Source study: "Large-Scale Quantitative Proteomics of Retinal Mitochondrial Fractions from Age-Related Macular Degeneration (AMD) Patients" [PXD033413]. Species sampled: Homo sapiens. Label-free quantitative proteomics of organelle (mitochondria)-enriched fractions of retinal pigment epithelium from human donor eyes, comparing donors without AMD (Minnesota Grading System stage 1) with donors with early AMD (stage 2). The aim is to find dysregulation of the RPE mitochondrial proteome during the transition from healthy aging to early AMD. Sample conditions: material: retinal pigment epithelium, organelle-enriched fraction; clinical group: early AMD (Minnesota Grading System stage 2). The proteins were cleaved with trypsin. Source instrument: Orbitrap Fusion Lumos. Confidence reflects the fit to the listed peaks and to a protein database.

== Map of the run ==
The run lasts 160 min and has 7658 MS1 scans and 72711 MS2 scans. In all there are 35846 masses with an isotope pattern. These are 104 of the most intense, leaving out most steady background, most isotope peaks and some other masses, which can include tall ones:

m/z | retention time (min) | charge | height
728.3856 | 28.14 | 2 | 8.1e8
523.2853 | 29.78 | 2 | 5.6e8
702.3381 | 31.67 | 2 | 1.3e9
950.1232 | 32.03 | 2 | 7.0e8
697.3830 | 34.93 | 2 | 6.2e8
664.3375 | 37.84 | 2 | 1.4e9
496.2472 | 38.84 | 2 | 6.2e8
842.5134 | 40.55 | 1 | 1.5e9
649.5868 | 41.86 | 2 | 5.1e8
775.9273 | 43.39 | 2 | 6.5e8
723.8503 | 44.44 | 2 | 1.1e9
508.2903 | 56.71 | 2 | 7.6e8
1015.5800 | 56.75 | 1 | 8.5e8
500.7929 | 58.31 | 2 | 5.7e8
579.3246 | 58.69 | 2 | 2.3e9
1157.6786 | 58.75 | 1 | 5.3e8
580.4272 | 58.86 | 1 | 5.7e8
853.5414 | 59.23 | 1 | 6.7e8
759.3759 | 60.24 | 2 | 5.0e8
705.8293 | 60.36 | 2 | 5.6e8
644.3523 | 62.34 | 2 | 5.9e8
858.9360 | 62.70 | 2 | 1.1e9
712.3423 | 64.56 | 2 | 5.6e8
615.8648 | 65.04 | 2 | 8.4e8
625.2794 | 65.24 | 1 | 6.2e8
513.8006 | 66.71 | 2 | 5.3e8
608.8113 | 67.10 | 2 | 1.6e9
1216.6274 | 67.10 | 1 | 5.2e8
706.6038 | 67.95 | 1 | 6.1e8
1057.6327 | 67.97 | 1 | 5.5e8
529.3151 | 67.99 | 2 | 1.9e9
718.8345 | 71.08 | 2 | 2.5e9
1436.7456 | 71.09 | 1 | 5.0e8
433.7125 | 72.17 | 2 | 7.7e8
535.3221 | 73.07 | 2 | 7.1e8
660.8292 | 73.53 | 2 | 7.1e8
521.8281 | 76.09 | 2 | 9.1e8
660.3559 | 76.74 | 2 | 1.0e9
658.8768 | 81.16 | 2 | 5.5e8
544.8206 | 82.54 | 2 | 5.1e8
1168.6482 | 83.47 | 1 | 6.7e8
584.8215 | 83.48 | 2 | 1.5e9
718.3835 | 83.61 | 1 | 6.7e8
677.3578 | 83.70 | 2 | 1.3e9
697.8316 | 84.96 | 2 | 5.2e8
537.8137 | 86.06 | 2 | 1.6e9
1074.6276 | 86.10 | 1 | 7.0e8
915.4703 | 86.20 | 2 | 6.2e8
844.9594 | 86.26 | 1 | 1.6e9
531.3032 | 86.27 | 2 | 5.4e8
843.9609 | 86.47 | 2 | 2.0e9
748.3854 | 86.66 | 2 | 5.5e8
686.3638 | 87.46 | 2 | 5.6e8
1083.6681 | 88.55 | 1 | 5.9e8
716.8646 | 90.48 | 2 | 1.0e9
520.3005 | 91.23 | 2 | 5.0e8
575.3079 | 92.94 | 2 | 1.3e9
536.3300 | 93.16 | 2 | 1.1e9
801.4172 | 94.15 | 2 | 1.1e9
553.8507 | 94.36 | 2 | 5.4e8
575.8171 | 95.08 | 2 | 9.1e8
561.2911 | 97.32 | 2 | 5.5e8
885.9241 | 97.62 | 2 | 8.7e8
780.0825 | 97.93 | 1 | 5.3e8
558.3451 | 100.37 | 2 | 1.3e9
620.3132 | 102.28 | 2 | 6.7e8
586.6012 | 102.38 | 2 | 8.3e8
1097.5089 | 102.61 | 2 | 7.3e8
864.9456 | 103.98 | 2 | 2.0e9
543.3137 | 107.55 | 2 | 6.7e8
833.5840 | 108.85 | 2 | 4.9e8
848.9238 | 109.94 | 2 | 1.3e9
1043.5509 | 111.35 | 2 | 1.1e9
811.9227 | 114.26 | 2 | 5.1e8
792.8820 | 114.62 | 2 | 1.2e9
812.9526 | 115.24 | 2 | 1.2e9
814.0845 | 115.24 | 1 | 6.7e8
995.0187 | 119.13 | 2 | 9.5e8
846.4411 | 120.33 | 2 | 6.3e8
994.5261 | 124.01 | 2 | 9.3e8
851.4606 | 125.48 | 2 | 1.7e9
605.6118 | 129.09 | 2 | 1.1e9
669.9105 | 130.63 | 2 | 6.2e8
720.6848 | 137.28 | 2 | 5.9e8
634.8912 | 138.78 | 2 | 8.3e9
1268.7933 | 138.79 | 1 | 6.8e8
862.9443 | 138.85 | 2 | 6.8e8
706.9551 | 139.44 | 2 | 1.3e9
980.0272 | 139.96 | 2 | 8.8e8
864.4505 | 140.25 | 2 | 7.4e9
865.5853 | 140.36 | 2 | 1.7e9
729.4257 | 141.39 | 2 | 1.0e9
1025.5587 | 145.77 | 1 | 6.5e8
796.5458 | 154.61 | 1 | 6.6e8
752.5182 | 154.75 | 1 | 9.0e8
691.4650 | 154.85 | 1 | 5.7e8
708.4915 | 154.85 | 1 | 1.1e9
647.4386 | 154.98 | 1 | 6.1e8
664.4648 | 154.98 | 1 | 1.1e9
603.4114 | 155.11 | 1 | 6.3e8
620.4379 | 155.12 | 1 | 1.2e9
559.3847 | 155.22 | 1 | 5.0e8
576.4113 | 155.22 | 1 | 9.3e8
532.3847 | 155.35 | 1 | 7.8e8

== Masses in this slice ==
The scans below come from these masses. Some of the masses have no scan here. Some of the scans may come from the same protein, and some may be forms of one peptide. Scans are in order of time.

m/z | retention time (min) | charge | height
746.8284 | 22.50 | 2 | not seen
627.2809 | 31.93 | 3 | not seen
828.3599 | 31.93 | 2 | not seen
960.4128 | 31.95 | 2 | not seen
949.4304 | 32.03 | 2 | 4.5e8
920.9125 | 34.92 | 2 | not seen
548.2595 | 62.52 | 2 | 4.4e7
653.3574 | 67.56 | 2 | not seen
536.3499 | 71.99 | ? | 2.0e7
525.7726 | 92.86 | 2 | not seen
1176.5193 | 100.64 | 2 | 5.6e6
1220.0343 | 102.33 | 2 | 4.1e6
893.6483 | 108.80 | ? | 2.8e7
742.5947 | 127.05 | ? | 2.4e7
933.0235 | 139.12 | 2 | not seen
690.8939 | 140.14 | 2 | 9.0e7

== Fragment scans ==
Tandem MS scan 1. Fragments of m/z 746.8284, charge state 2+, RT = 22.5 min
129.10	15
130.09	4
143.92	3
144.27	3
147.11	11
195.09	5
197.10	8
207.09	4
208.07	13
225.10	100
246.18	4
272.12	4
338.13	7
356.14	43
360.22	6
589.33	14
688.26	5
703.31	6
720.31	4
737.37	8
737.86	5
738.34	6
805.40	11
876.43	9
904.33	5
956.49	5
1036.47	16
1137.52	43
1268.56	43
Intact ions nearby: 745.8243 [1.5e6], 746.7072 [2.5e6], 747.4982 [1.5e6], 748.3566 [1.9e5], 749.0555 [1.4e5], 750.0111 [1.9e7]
Fragment annotation:
- y1+, 147.11
- y2+, 246.18
- y3+, 360.22
- y5+, 589.33
- y7+, 805.40
- y8+, 876.43
- y9+, 1036.47
- y10+, 1137.52
- y11+, 1268.56
- y12++, 703.31
- b2+, 225.10
- b3+, 356.14
- b6+, 688.26
- b8+, 904.33
- y1-H2O+, 129.10
- y1-NH3+, 130.09
- b2-H2O+, 207.09
- b3-H2O+, 338.13
- a2+, 197.10
Putative peptide: SHMTC[Carbamidomethyl]ATDTQNVK (prob. 99%)

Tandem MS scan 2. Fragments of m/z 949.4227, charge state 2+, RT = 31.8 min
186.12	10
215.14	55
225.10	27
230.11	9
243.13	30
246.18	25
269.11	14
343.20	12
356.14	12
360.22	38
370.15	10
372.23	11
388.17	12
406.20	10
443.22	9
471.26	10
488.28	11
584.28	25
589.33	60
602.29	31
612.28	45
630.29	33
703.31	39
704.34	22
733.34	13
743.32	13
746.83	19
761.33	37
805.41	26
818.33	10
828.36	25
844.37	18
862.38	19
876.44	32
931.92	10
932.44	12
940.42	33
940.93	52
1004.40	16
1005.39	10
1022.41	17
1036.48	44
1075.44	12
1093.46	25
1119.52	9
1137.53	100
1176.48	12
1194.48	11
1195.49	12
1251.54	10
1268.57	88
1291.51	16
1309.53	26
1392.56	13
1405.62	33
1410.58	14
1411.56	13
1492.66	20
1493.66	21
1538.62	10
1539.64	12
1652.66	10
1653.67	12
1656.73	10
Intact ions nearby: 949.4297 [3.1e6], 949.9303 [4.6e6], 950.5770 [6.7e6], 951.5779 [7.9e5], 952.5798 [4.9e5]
Against scan 1, the neutral mass is about 405.19 Da heavier. Recurring here: that scan's y3+, y5+, y7+, y8+, y9+, y10+, y11+ and y12++. Shifted by that mass: that scan's b2+ to 630.29 (b5+ here), b3+ to 761.33 (b6+ here), b6+ to 1093.46 (b9+ here), b8+ to 1309.53 (b11+ here).
Fragment annotation:
- y2+, 246.18
- y3+, 360.22
- y4+, 488.28
- y5+, 589.33
- y7+, 805.41
- y8+, 876.44
- y9+, 1036.48
- y10+, 1137.53
- y11+, 1268.57
- y12+, 1405.62
- y12++, 703.31
- y13+, 1492.66
- y13++, 746.83
- y14++, 828.36
- b2+, 243.13
- b3+, 406.20
- b5+, 630.29
- b6+, 761.33
- b7+, 862.38
- b8+, 1022.41
- b9+, 1093.46
- b10+, 1194.48
- b11+, 1309.53
- b12+, 1410.58
- b13+, 1538.62
- b14+, 1652.66
- y3-NH3+, 343.20
- y4-NH3+, 471.26
- y10-H2O+, 1119.52
- y11-NH3+, 1251.54
- b5-H2O+, 612.28
- b6-H2O+, 743.32
- b7-H2O+, 844.37
- b8-H2O+, 1004.40
- b9-H2O+, 1075.44
- b10-H2O+, 1176.48
- b11-H2O+, 1291.51
- b12-H2O+, 1392.56
- b14-NH3++, 818.33
- a2+, 215.14
- a5+, 602.29
- a6+, 733.34
- precursor-H2O++, 940.42
- internal SH, 225.10
- internal TQ, 230.11
- internal HM, 269.11
- internal SHM, 356.14
- internal HMT, 370.15
- internal TQNV, 443.22
- precursor-H2O++ 13C, 940.93
- b10+ 13C, 1195.49
- y13+ 13C, 1493.66
- b14+ 13C, 1653.67
Putative peptide: EIYSHMTC[Carbamidomethyl]ATDTQNVK (prob. 99%)

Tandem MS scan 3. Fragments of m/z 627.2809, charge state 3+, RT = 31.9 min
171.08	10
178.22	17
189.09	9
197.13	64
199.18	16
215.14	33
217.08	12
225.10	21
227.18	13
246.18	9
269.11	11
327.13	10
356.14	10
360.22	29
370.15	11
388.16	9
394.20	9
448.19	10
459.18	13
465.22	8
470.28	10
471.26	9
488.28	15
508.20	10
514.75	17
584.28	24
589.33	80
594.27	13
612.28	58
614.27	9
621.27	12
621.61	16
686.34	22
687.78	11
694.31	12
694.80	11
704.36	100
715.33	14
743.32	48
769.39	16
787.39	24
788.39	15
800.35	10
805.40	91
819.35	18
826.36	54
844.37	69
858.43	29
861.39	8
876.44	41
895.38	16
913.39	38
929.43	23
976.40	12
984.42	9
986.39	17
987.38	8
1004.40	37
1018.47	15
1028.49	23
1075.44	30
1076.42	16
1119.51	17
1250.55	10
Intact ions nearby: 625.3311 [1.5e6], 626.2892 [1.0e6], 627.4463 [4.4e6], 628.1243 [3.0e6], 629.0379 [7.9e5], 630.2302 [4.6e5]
Relative to scan 2, this peptide measures about 18.01 Da lighter. Shared peaks include scan 2's y2+, y3+, y4+, y5+, y7+ and y8+. Moved by the same mass: scan 2's b7+ to 844.37, b8+ to 1004.40, b9+ to 1075.44, y10+ to 1119.51, y11+ to 1250.55.
Fragment annotation:
- y2+, 246.18
- y3+, 360.22
- y4+, 488.28
- y5+, 589.33
- y6+, 704.36
- y7+, 805.40
- y8+, 876.44
- y10+, 1119.51
- y11+, 1250.55
- y12++, 694.31
- y14++, 819.35
- b7+, 844.37
- b8+, 1004.40
- b9+, 1075.44
- y4-H2O+, 470.28
- y4-NH3+, 471.26
- y6-H2O+, 686.34
- y7-H2O+, 787.39
- y7-NH3+, 788.39
- y7-H2O++, 394.20
- y8-H2O+, 858.43
- y9-H2O+, 1018.47
- b5-H2O+, 612.28
- b6-H2O+, 743.32
- b7-H2O+, 826.36
- b8-H2O+, 986.39
- b12-H2O++, 687.78
- a2+, 215.14
- a8+, 976.40
- precursor-H2O+++, 621.27
- precursor-NH3+++, 621.61
- internal TD-CO, 189.09
- internal TD, 217.08
- internal SH, 225.10
- internal HM, 269.11
- internal SHM, 356.14
- internal YSH-H2O, 370.15
- internal YSH, 388.16
- internal DTQN, 459.18
Putative peptide: EIYSHMT[Dehydrated]C[Carbamidomethyl]ATDTQNVK (prob. 65%); else EIYS[Dehydrated]HMTC[Carbamidomethyl]ATDTQNVK (prob. 15%)
The doubt is over which residue is modified.

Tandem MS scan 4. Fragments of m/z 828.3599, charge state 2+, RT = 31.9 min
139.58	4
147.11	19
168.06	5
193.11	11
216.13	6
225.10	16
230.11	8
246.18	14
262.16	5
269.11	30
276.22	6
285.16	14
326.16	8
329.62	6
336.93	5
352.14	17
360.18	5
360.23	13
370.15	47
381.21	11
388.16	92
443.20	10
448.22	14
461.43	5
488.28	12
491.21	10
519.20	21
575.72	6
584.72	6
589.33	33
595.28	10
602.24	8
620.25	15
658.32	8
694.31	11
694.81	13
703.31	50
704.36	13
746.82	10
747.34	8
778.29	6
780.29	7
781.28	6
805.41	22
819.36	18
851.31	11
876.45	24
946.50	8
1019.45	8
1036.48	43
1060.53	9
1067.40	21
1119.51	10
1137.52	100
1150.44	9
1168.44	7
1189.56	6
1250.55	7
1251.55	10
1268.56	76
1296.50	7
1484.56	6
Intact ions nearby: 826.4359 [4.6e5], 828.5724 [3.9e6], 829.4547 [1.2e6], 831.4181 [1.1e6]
Relative to scan 1, the neutral mass is about 163.06 Da heavier. Recurring here: scan 1's y3+, y5+, y7+, y8+, y9+, y10+, y11+ and y12++. Moved by the same mass: that scan's b2+ to 388.16 (b3+ here), b3+ to 519.20 (b4+ here), b8+ to 1067.40 (b9+ here).
Fragment annotation:
- y1+, 147.11
- y2+, 246.18
- y3+, 360.23
- y4+, 488.28
- y5+, 589.33
- y6+, 704.36
- y7+, 805.41
- y8+, 876.45
- y9+, 1036.48
- y10+, 1137.52
- y11+, 1268.56
- y12++, 703.31
- b3+, 388.16
- b4+, 519.20
- b5+, 620.25
- b9+, 1067.40
- b10+, 1168.44
- b10++, 584.72
- b11+, 1296.50
- y9-NH3+, 1019.45
- y10-H2O+, 1119.51
- y11-H2O+, 1250.55
- y12-H2O++, 694.31
- b3-H2O+, 370.15
- b5-H2O+, 602.24
- b10-H2O+, 1150.44
- b10-H2O++, 575.72
- a4+, 491.21
- precursor-H2O++, 819.36
- internal SH, 225.10
- internal TQ, 230.11
- internal HM, 269.11
- y12-H2O++ 13C, 694.81
- y11-H2O+ 13C, 1251.55
Putative peptide: YSHMTC[Carbamidomethyl]ATDTQNVK (prob. 99%)

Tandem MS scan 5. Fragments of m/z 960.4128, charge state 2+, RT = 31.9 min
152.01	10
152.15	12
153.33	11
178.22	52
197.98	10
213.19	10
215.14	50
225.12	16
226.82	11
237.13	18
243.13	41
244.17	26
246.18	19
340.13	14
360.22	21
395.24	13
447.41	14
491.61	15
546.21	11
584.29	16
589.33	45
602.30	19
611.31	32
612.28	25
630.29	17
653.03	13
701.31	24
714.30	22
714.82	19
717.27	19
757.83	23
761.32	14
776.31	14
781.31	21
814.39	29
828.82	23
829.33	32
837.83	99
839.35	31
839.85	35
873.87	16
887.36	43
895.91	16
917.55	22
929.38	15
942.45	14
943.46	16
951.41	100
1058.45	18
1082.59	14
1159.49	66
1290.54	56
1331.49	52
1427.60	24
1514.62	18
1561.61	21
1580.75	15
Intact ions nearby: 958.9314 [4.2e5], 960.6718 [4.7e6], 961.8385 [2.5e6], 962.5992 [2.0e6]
Against scan 2, this peptide measures about 21.98 Da heavier. The peaks in common include scan 2's b2+, b5+, b6+, y2+, y3+ and y5+. Shifted by that mass: scan 2's b11+ to 1331.49, y9+ to 1058.45, y10+ to 1159.49, y11+ to 1290.54, y12+ to 1427.60.
Fragment annotation:
- y2+, 246.18
- y3+, 360.22
- y5+, 589.33
- y9+, 1058.45
- y10+, 1159.49
- y11+, 1290.54
- y12+, 1427.60
- y12++, 714.30
- y13+, 1514.62
- y13++, 757.83
- y14++, 839.35
- b2+, 243.13
- b5+, 630.29
- b6+, 761.32
- b11+, 1331.49
- b14++, 837.83
- b15++, 887.36
- b2-H2O+, 225.12
- b5-H2O+, 612.28
- b14-H2O++, 828.82
- b14-NH3++, 829.33
- a2+, 215.14
- precursor-H2O++, 951.41
- y14++ 13C, 839.85
Putative peptide: EIYSHMTC[Carbamidomethyl]ATDTQNVK, carrying a sodium ion in place of a proton (+21.982 Da) at an undetermined site (prob. 90%)

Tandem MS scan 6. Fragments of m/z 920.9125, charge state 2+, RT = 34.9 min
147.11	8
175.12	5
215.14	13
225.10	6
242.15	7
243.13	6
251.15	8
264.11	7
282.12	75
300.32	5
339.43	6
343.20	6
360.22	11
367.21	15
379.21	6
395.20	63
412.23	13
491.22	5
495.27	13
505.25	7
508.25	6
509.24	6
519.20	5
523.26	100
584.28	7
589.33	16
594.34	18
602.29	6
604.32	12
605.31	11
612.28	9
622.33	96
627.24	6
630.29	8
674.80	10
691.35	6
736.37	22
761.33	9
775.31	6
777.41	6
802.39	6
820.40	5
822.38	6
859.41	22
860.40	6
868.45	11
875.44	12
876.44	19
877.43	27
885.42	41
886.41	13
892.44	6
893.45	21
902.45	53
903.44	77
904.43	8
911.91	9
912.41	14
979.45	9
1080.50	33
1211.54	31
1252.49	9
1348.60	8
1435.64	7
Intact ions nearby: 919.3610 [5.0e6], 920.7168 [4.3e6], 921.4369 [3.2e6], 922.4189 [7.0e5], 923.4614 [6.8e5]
Compared with scan 2, the neutral mass is about 57.02 Da lighter. Recurring here: scan 2's b2+, b5+, b6+, y3+, y5+ and y8+. Shifted by that mass: scan 2's b11+ to 1252.49, y9+ to 979.45, y10+ to 1080.50, y11+ to 1211.54, y12+ to 1348.60.
Fragment annotation:
- y1+, 147.11
- y3+, 360.22
- y5+, 589.33
- y8+, 876.44
- y9+, 979.45
- y10+, 1080.50
- y11+, 1211.54
- y12+, 1348.60
- y12++, 674.80
- y13+, 1435.64
- b2+, 243.13
- b5+, 630.29
- b6+, 761.33
- b11+, 1252.49
- y3-NH3+, 343.20
- y8-NH3+, 859.41
- b5-H2O+, 612.28
- a2+, 215.14
- a5+, 602.29
- precursor-H2O++, 911.91
- precursor-NH3++, 912.41
- internal YSHM, 519.20
Putative peptide: EIYSHMTCATDTQNVK (prob. 99%)

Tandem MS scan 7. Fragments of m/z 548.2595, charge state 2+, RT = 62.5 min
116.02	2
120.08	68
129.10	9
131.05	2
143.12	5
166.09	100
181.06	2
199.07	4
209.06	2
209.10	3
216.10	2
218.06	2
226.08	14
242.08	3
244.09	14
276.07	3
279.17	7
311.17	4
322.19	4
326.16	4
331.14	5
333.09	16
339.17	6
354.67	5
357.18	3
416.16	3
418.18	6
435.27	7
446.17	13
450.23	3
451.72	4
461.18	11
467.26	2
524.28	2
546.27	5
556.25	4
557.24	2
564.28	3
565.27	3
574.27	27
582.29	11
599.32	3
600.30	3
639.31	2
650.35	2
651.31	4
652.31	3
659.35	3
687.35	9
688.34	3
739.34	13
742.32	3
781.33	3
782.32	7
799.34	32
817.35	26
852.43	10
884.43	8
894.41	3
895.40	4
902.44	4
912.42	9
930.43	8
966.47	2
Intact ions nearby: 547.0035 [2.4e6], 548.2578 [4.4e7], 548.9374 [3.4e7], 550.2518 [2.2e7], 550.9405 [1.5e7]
Fragment annotation:
- y1+, 166.09
- y2+, 279.17
- y6+, 739.34
- y7+, 852.43
- y8+, 966.47
- b2+, 244.09
- b3+, 357.18
- b5+, 600.30
- b7+, 817.35
- b8+, 930.43
- b2-H2O+, 226.08
- b3-H2O+, 339.17
- b4-H2O+, 467.26
- b5-H2O+, 582.29
- b6-H2O+, 742.32
- b7-H2O+, 799.34
- b8-H2O+, 912.42
- a2+, 216.10
- a8+, 902.44
- internal C[Carbamidomethyl]G, 218.06
- internal DC[Carbamidomethyl], 276.07
- internal C[Carbamidomethyl]GL, 331.14
- internal DC[Carbamidomethyl]G, 333.09
- internal DC[Carbamidomethyl]GL, 446.17
- internal KDC[Carbamidomethyl]G, 461.18
- Imm-F, 120.08
Putative peptide: ENLKDC[Carbamidomethyl]GLF (prob. 99%)

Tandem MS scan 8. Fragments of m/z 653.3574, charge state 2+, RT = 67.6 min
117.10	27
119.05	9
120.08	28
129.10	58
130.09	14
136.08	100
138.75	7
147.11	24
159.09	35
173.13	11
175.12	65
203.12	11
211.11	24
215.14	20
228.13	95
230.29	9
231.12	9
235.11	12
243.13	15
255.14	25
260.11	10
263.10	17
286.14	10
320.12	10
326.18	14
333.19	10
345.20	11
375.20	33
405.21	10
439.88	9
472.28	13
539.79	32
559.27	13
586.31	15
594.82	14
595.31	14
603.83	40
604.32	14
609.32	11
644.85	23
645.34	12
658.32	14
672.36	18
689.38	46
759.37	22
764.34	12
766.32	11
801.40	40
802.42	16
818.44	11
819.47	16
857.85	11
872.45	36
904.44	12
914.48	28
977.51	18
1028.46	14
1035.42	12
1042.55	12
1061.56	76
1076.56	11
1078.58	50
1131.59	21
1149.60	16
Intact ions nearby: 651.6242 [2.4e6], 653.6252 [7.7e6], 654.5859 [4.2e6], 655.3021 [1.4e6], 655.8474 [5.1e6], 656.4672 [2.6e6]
Fragment annotation:
- y1+, 175.12
- y5+, 689.38
- y5++, 345.20
- y8+, 1078.58
- y8++, 539.79
- y9++, 603.83
- b2+, 228.13
- b3+, 375.20
- b9+, 1131.59
- y4-NH3+, 559.27
- y5-NH3+, 672.36
- y6-NH3+, 801.40
- y7-NH3+, 914.48
- y8-NH3+, 1061.56
- y9-H2O++, 594.82
- y9-NH3++, 595.31
- b2-NH3+, 211.11
- precursor-NH3++, 644.85
- internal LE-CO, 215.14
- internal LE, 243.13
- Imm-F, 120.08
Putative peptide: VQFLELNMRR (prob. 99%)

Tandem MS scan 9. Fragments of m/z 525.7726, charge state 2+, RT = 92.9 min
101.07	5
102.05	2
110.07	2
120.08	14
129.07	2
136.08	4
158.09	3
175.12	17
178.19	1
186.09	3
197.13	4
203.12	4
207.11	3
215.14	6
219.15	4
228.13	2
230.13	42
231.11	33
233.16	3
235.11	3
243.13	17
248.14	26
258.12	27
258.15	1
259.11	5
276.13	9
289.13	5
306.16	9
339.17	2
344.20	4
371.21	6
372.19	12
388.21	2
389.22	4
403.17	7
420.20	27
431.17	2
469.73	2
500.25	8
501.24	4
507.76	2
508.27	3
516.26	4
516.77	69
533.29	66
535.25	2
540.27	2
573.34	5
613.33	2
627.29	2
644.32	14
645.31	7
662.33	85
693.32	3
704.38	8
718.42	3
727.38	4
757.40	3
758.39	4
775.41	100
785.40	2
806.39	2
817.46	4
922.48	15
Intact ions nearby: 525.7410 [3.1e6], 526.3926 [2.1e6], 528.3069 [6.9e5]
Fragment annotation:
- y1+, 175.12
- y2+, 306.16
- y3+, 420.20
- y4+, 533.29
- y5+, 662.33
- y6+, 775.41
- y6++, 388.21
- y7+, 922.48
- b2+, 276.13
- b3+, 389.22
- y1-NH3+, 158.09
- y2-NH3+, 289.13
- y3-NH3+, 403.17
- y4-NH3+, 516.26
- y5-H2O+, 644.32
- y6-H2O+, 757.40
- y6-NH3+, 758.39
- b2-H2O+, 258.12
- b2-NH3+, 259.11
- b3-H2O+, 371.21
- b3-NH3+, 372.19
- b4-H2O+, 500.25
- b5-H2O+, 613.33
- b6-H2O+, 727.38
- a1+, 101.07
- a2+, 248.14
- precursor-H2O++, 516.77
- internal LE-CO, 215.14
- internal LN, 228.13
- internal LE, 243.13
- Imm-E, 102.05
- Imm-F, 120.08
Putative peptide: QFLELNMR (prob. 99%)

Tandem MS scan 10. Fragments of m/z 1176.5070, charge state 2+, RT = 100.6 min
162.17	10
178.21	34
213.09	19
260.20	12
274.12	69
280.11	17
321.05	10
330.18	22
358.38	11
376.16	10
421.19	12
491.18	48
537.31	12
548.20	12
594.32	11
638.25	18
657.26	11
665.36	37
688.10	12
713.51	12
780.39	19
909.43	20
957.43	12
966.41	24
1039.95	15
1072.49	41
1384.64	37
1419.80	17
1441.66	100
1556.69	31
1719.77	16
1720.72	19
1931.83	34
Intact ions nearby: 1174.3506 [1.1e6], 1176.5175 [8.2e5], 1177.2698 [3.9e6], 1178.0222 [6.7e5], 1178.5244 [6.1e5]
Fragment annotation:
- y2+, 260.20
- y4+, 537.31
- y5+, 594.32
- y6+, 665.36
- y7+, 780.39
- y8+, 909.43
- y9+, 1072.49
- y12+, 1384.64
- y13+, 1441.66
- y14+, 1556.69
- y15+, 1719.77
- y17+, 1931.83
- y17++, 966.41
- y18++, 1039.95
- b2+, 274.12
- b3+, 421.19
- internal PD, 213.09
- internal PDYD, 491.18
- internal PDYDG, 548.20
Putative peptide: IC[Carbamidomethyl]FPDYDGPNTYEDAGNYIK (prob. 99%)

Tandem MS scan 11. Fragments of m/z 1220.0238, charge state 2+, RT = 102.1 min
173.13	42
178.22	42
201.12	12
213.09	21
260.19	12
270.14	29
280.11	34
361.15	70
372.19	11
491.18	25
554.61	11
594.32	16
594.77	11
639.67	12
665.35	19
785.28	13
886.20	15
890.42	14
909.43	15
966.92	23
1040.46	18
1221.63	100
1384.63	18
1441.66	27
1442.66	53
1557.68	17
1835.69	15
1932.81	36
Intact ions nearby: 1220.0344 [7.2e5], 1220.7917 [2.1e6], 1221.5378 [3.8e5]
Relative to scan 10, the neutral mass is about 87.03 Da heavier. Recurring here: scan 10's y2+, y5+, y6+, y8+, y12+ and y13+. Shifted by that mass: scan 10's b2+ to 361.15 (b3+ here).
Fragment annotation:
- y2+, 260.19
- y5+, 594.32
- y6+, 665.35
- y8+, 909.43
- y12+, 1384.63
- y13+, 1441.66
- b2+, 201.12
- b3+, 361.15
- a2+, 173.13
- internal PDYD, 491.18
Putative peptide: SIC[Carbamidomethyl]FPDYDGPNTYEDAGNYIK (prob. 90%)

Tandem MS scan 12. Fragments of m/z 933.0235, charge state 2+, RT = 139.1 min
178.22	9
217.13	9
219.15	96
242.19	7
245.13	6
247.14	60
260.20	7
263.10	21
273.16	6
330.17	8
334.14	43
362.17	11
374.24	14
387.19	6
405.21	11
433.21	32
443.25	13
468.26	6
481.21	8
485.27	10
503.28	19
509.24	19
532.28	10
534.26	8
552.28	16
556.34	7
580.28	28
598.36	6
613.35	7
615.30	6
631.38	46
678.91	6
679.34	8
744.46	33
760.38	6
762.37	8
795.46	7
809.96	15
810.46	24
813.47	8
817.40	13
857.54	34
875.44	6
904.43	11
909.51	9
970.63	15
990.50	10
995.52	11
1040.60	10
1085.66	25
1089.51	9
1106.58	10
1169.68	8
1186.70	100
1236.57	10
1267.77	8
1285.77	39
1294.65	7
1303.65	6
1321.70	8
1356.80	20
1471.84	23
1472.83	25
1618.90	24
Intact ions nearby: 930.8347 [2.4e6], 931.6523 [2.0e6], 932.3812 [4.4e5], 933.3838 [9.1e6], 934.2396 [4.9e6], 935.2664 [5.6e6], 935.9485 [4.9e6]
Fragment annotation:
- y2+, 260.20
- y3+, 374.24
- y4+, 503.28
- y5+, 631.38
- y6+, 744.46
- y7+, 857.54
- y8+, 970.63
- y9+, 1085.66
- y10+, 1186.70
- y11+, 1285.77
- y12+, 1356.80
- y12++, 678.91
- y13+, 1471.84
- y14+, 1618.90
- y14++, 809.96
- b2+, 247.14
- b4+, 509.24
- b5+, 580.28
- b6+, 679.34
- y2-H2O+, 242.19
- y4-H2O+, 485.27
- y10-NH3+, 1169.68
- y11-H2O+, 1267.77
- b9-H2O+, 990.50
- a2+, 219.15
- a5+, 552.28
- internal FD, 263.10
- internal TDI, 330.17
- internal FDA, 334.14
- internal VFD, 362.17
- internal VFDA, 433.21
- internal TDII, 443.25
- y14++ 13C, 810.46
- y13+ 13C, 1472.83
Putative peptide: FVFDAVTDIIIKENLK (prob. 99%)
Likely co-fragmented peptide: SGPFGQIFRPDNFVFGQSGAGNNWAK [z=3] - y8+ 817.40, y9+ 904.43, y11+ 1089.51, y12+ 1236.57

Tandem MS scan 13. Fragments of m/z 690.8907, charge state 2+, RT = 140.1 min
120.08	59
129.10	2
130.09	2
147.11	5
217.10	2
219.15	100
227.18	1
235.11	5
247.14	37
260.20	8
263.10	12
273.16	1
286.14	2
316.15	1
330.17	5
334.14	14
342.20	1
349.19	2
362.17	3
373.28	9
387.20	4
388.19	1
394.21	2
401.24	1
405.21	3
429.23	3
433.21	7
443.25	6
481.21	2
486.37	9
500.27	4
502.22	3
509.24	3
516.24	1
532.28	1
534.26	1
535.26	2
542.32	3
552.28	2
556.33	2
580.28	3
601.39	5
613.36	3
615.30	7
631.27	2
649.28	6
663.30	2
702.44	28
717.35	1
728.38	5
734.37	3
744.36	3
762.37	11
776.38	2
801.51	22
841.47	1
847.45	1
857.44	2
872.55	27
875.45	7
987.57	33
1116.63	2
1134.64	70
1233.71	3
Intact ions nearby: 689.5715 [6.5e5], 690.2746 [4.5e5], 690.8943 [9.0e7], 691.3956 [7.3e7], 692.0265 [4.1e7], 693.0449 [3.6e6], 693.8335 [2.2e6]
Against scan 12, this peptide measures about 484.27 Da lighter. Recurring here: that scan's b2+, b4+, b5+ and y2+. Shifted by that mass: scan 12's y5+ to 147.11 (y1+ here), y7+ to 373.28 (y3+ here), y8+ to 486.37 (y4+ here), y9+ to 601.39 (y5+ here), y10+ to 702.44 (y6+ here).
Fragment annotation:
- y1+, 147.11
- y2+, 260.20
- y3+, 373.28
- y4+, 486.37
- y5+, 601.39
- y6+, 702.44
- y7+, 801.51
- y8+, 872.55
- y9+, 987.57
- y10+, 1134.64
- y11+, 1233.71
- b2+, 247.14
- b3+, 394.21
- b4+, 509.24
- b5+, 580.28
- y1-H2O+, 129.10
- y1-NH3+, 130.09
- y10-H2O+, 1116.63
- a2+, 219.15
- a5+, 552.28
- internal II, 227.18
- internal FD-CO, 235.11
- internal FD, 263.10
- internal DAV, 286.14
- internal VTD, 316.15
- internal TDI, 330.17
- internal FDA, 334.14
- internal DII, 342.20
- internal VFD, 362.17
- internal VTDI, 429.23
- internal VFDA, 433.21
- internal TDII, 443.25
- Imm-F, 120.08
Putative peptide: FVFDAVTDIIIK (prob. 99%)

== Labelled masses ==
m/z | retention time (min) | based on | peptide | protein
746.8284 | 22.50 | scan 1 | SHMTC[Carbamidomethyl]ATDTQNVK | GNAT1 (or a close relative)
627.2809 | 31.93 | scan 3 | EIYSHMT[Dehydrated]C[Carbamidomethyl]ATDTQNVK (site uncertain) | GNAT1 (or a close relative)
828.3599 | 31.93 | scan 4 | YSHMTC[Carbamidomethyl]ATDTQNVK | GNAT1 (or a close relative)
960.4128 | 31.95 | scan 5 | EIYSHMTC[Carbamidomethyl]ATDTQNVK and a sodium ion in place of a proton (+21.982 Da), position not fixed by the fragments | GNAT1 (or a close relative)
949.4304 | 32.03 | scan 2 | EIYSHMTC[Carbamidomethyl]ATDTQNVK | GNAT1 (or a close relative)
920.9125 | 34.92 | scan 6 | EIYSHMTCATDTQNVK | GNAT1 (or a close relative)
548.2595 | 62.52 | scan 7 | ENLKDC[Carbamidomethyl]GLF | GNAT1 (or a close relative)
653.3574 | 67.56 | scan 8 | VQFLELNMRR | GNAT1
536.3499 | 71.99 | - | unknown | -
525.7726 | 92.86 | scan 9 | QFLELNMR | GNAT1
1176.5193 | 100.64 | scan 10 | IC[Carbamidomethyl]FPDYDGPNTYEDAGNYIK | GNAT1
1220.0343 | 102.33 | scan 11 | SIC[Carbamidomethyl]FPDYDGPNTYEDAGNYIK | GNAT1
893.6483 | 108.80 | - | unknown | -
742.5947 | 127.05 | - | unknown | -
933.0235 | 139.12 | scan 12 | FVFDAVTDIIIKENLK | GNAT1 (or a close relative)
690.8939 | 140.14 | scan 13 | FVFDAVTDIIIK | GNAT1 (or a close relative)

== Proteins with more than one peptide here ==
- Scans 1, 2, 3, 4, 5, 6, 7, 8, 9, 10, 11, 12 and 13: 10 peptides of Guanine nucleotide-binding protein G(t) subunit alpha-1 (GNAT1, P11488). These scans cover residues 280-310 and 314-350 of its 350 residues. 6 of the peptides could also come from a close relative.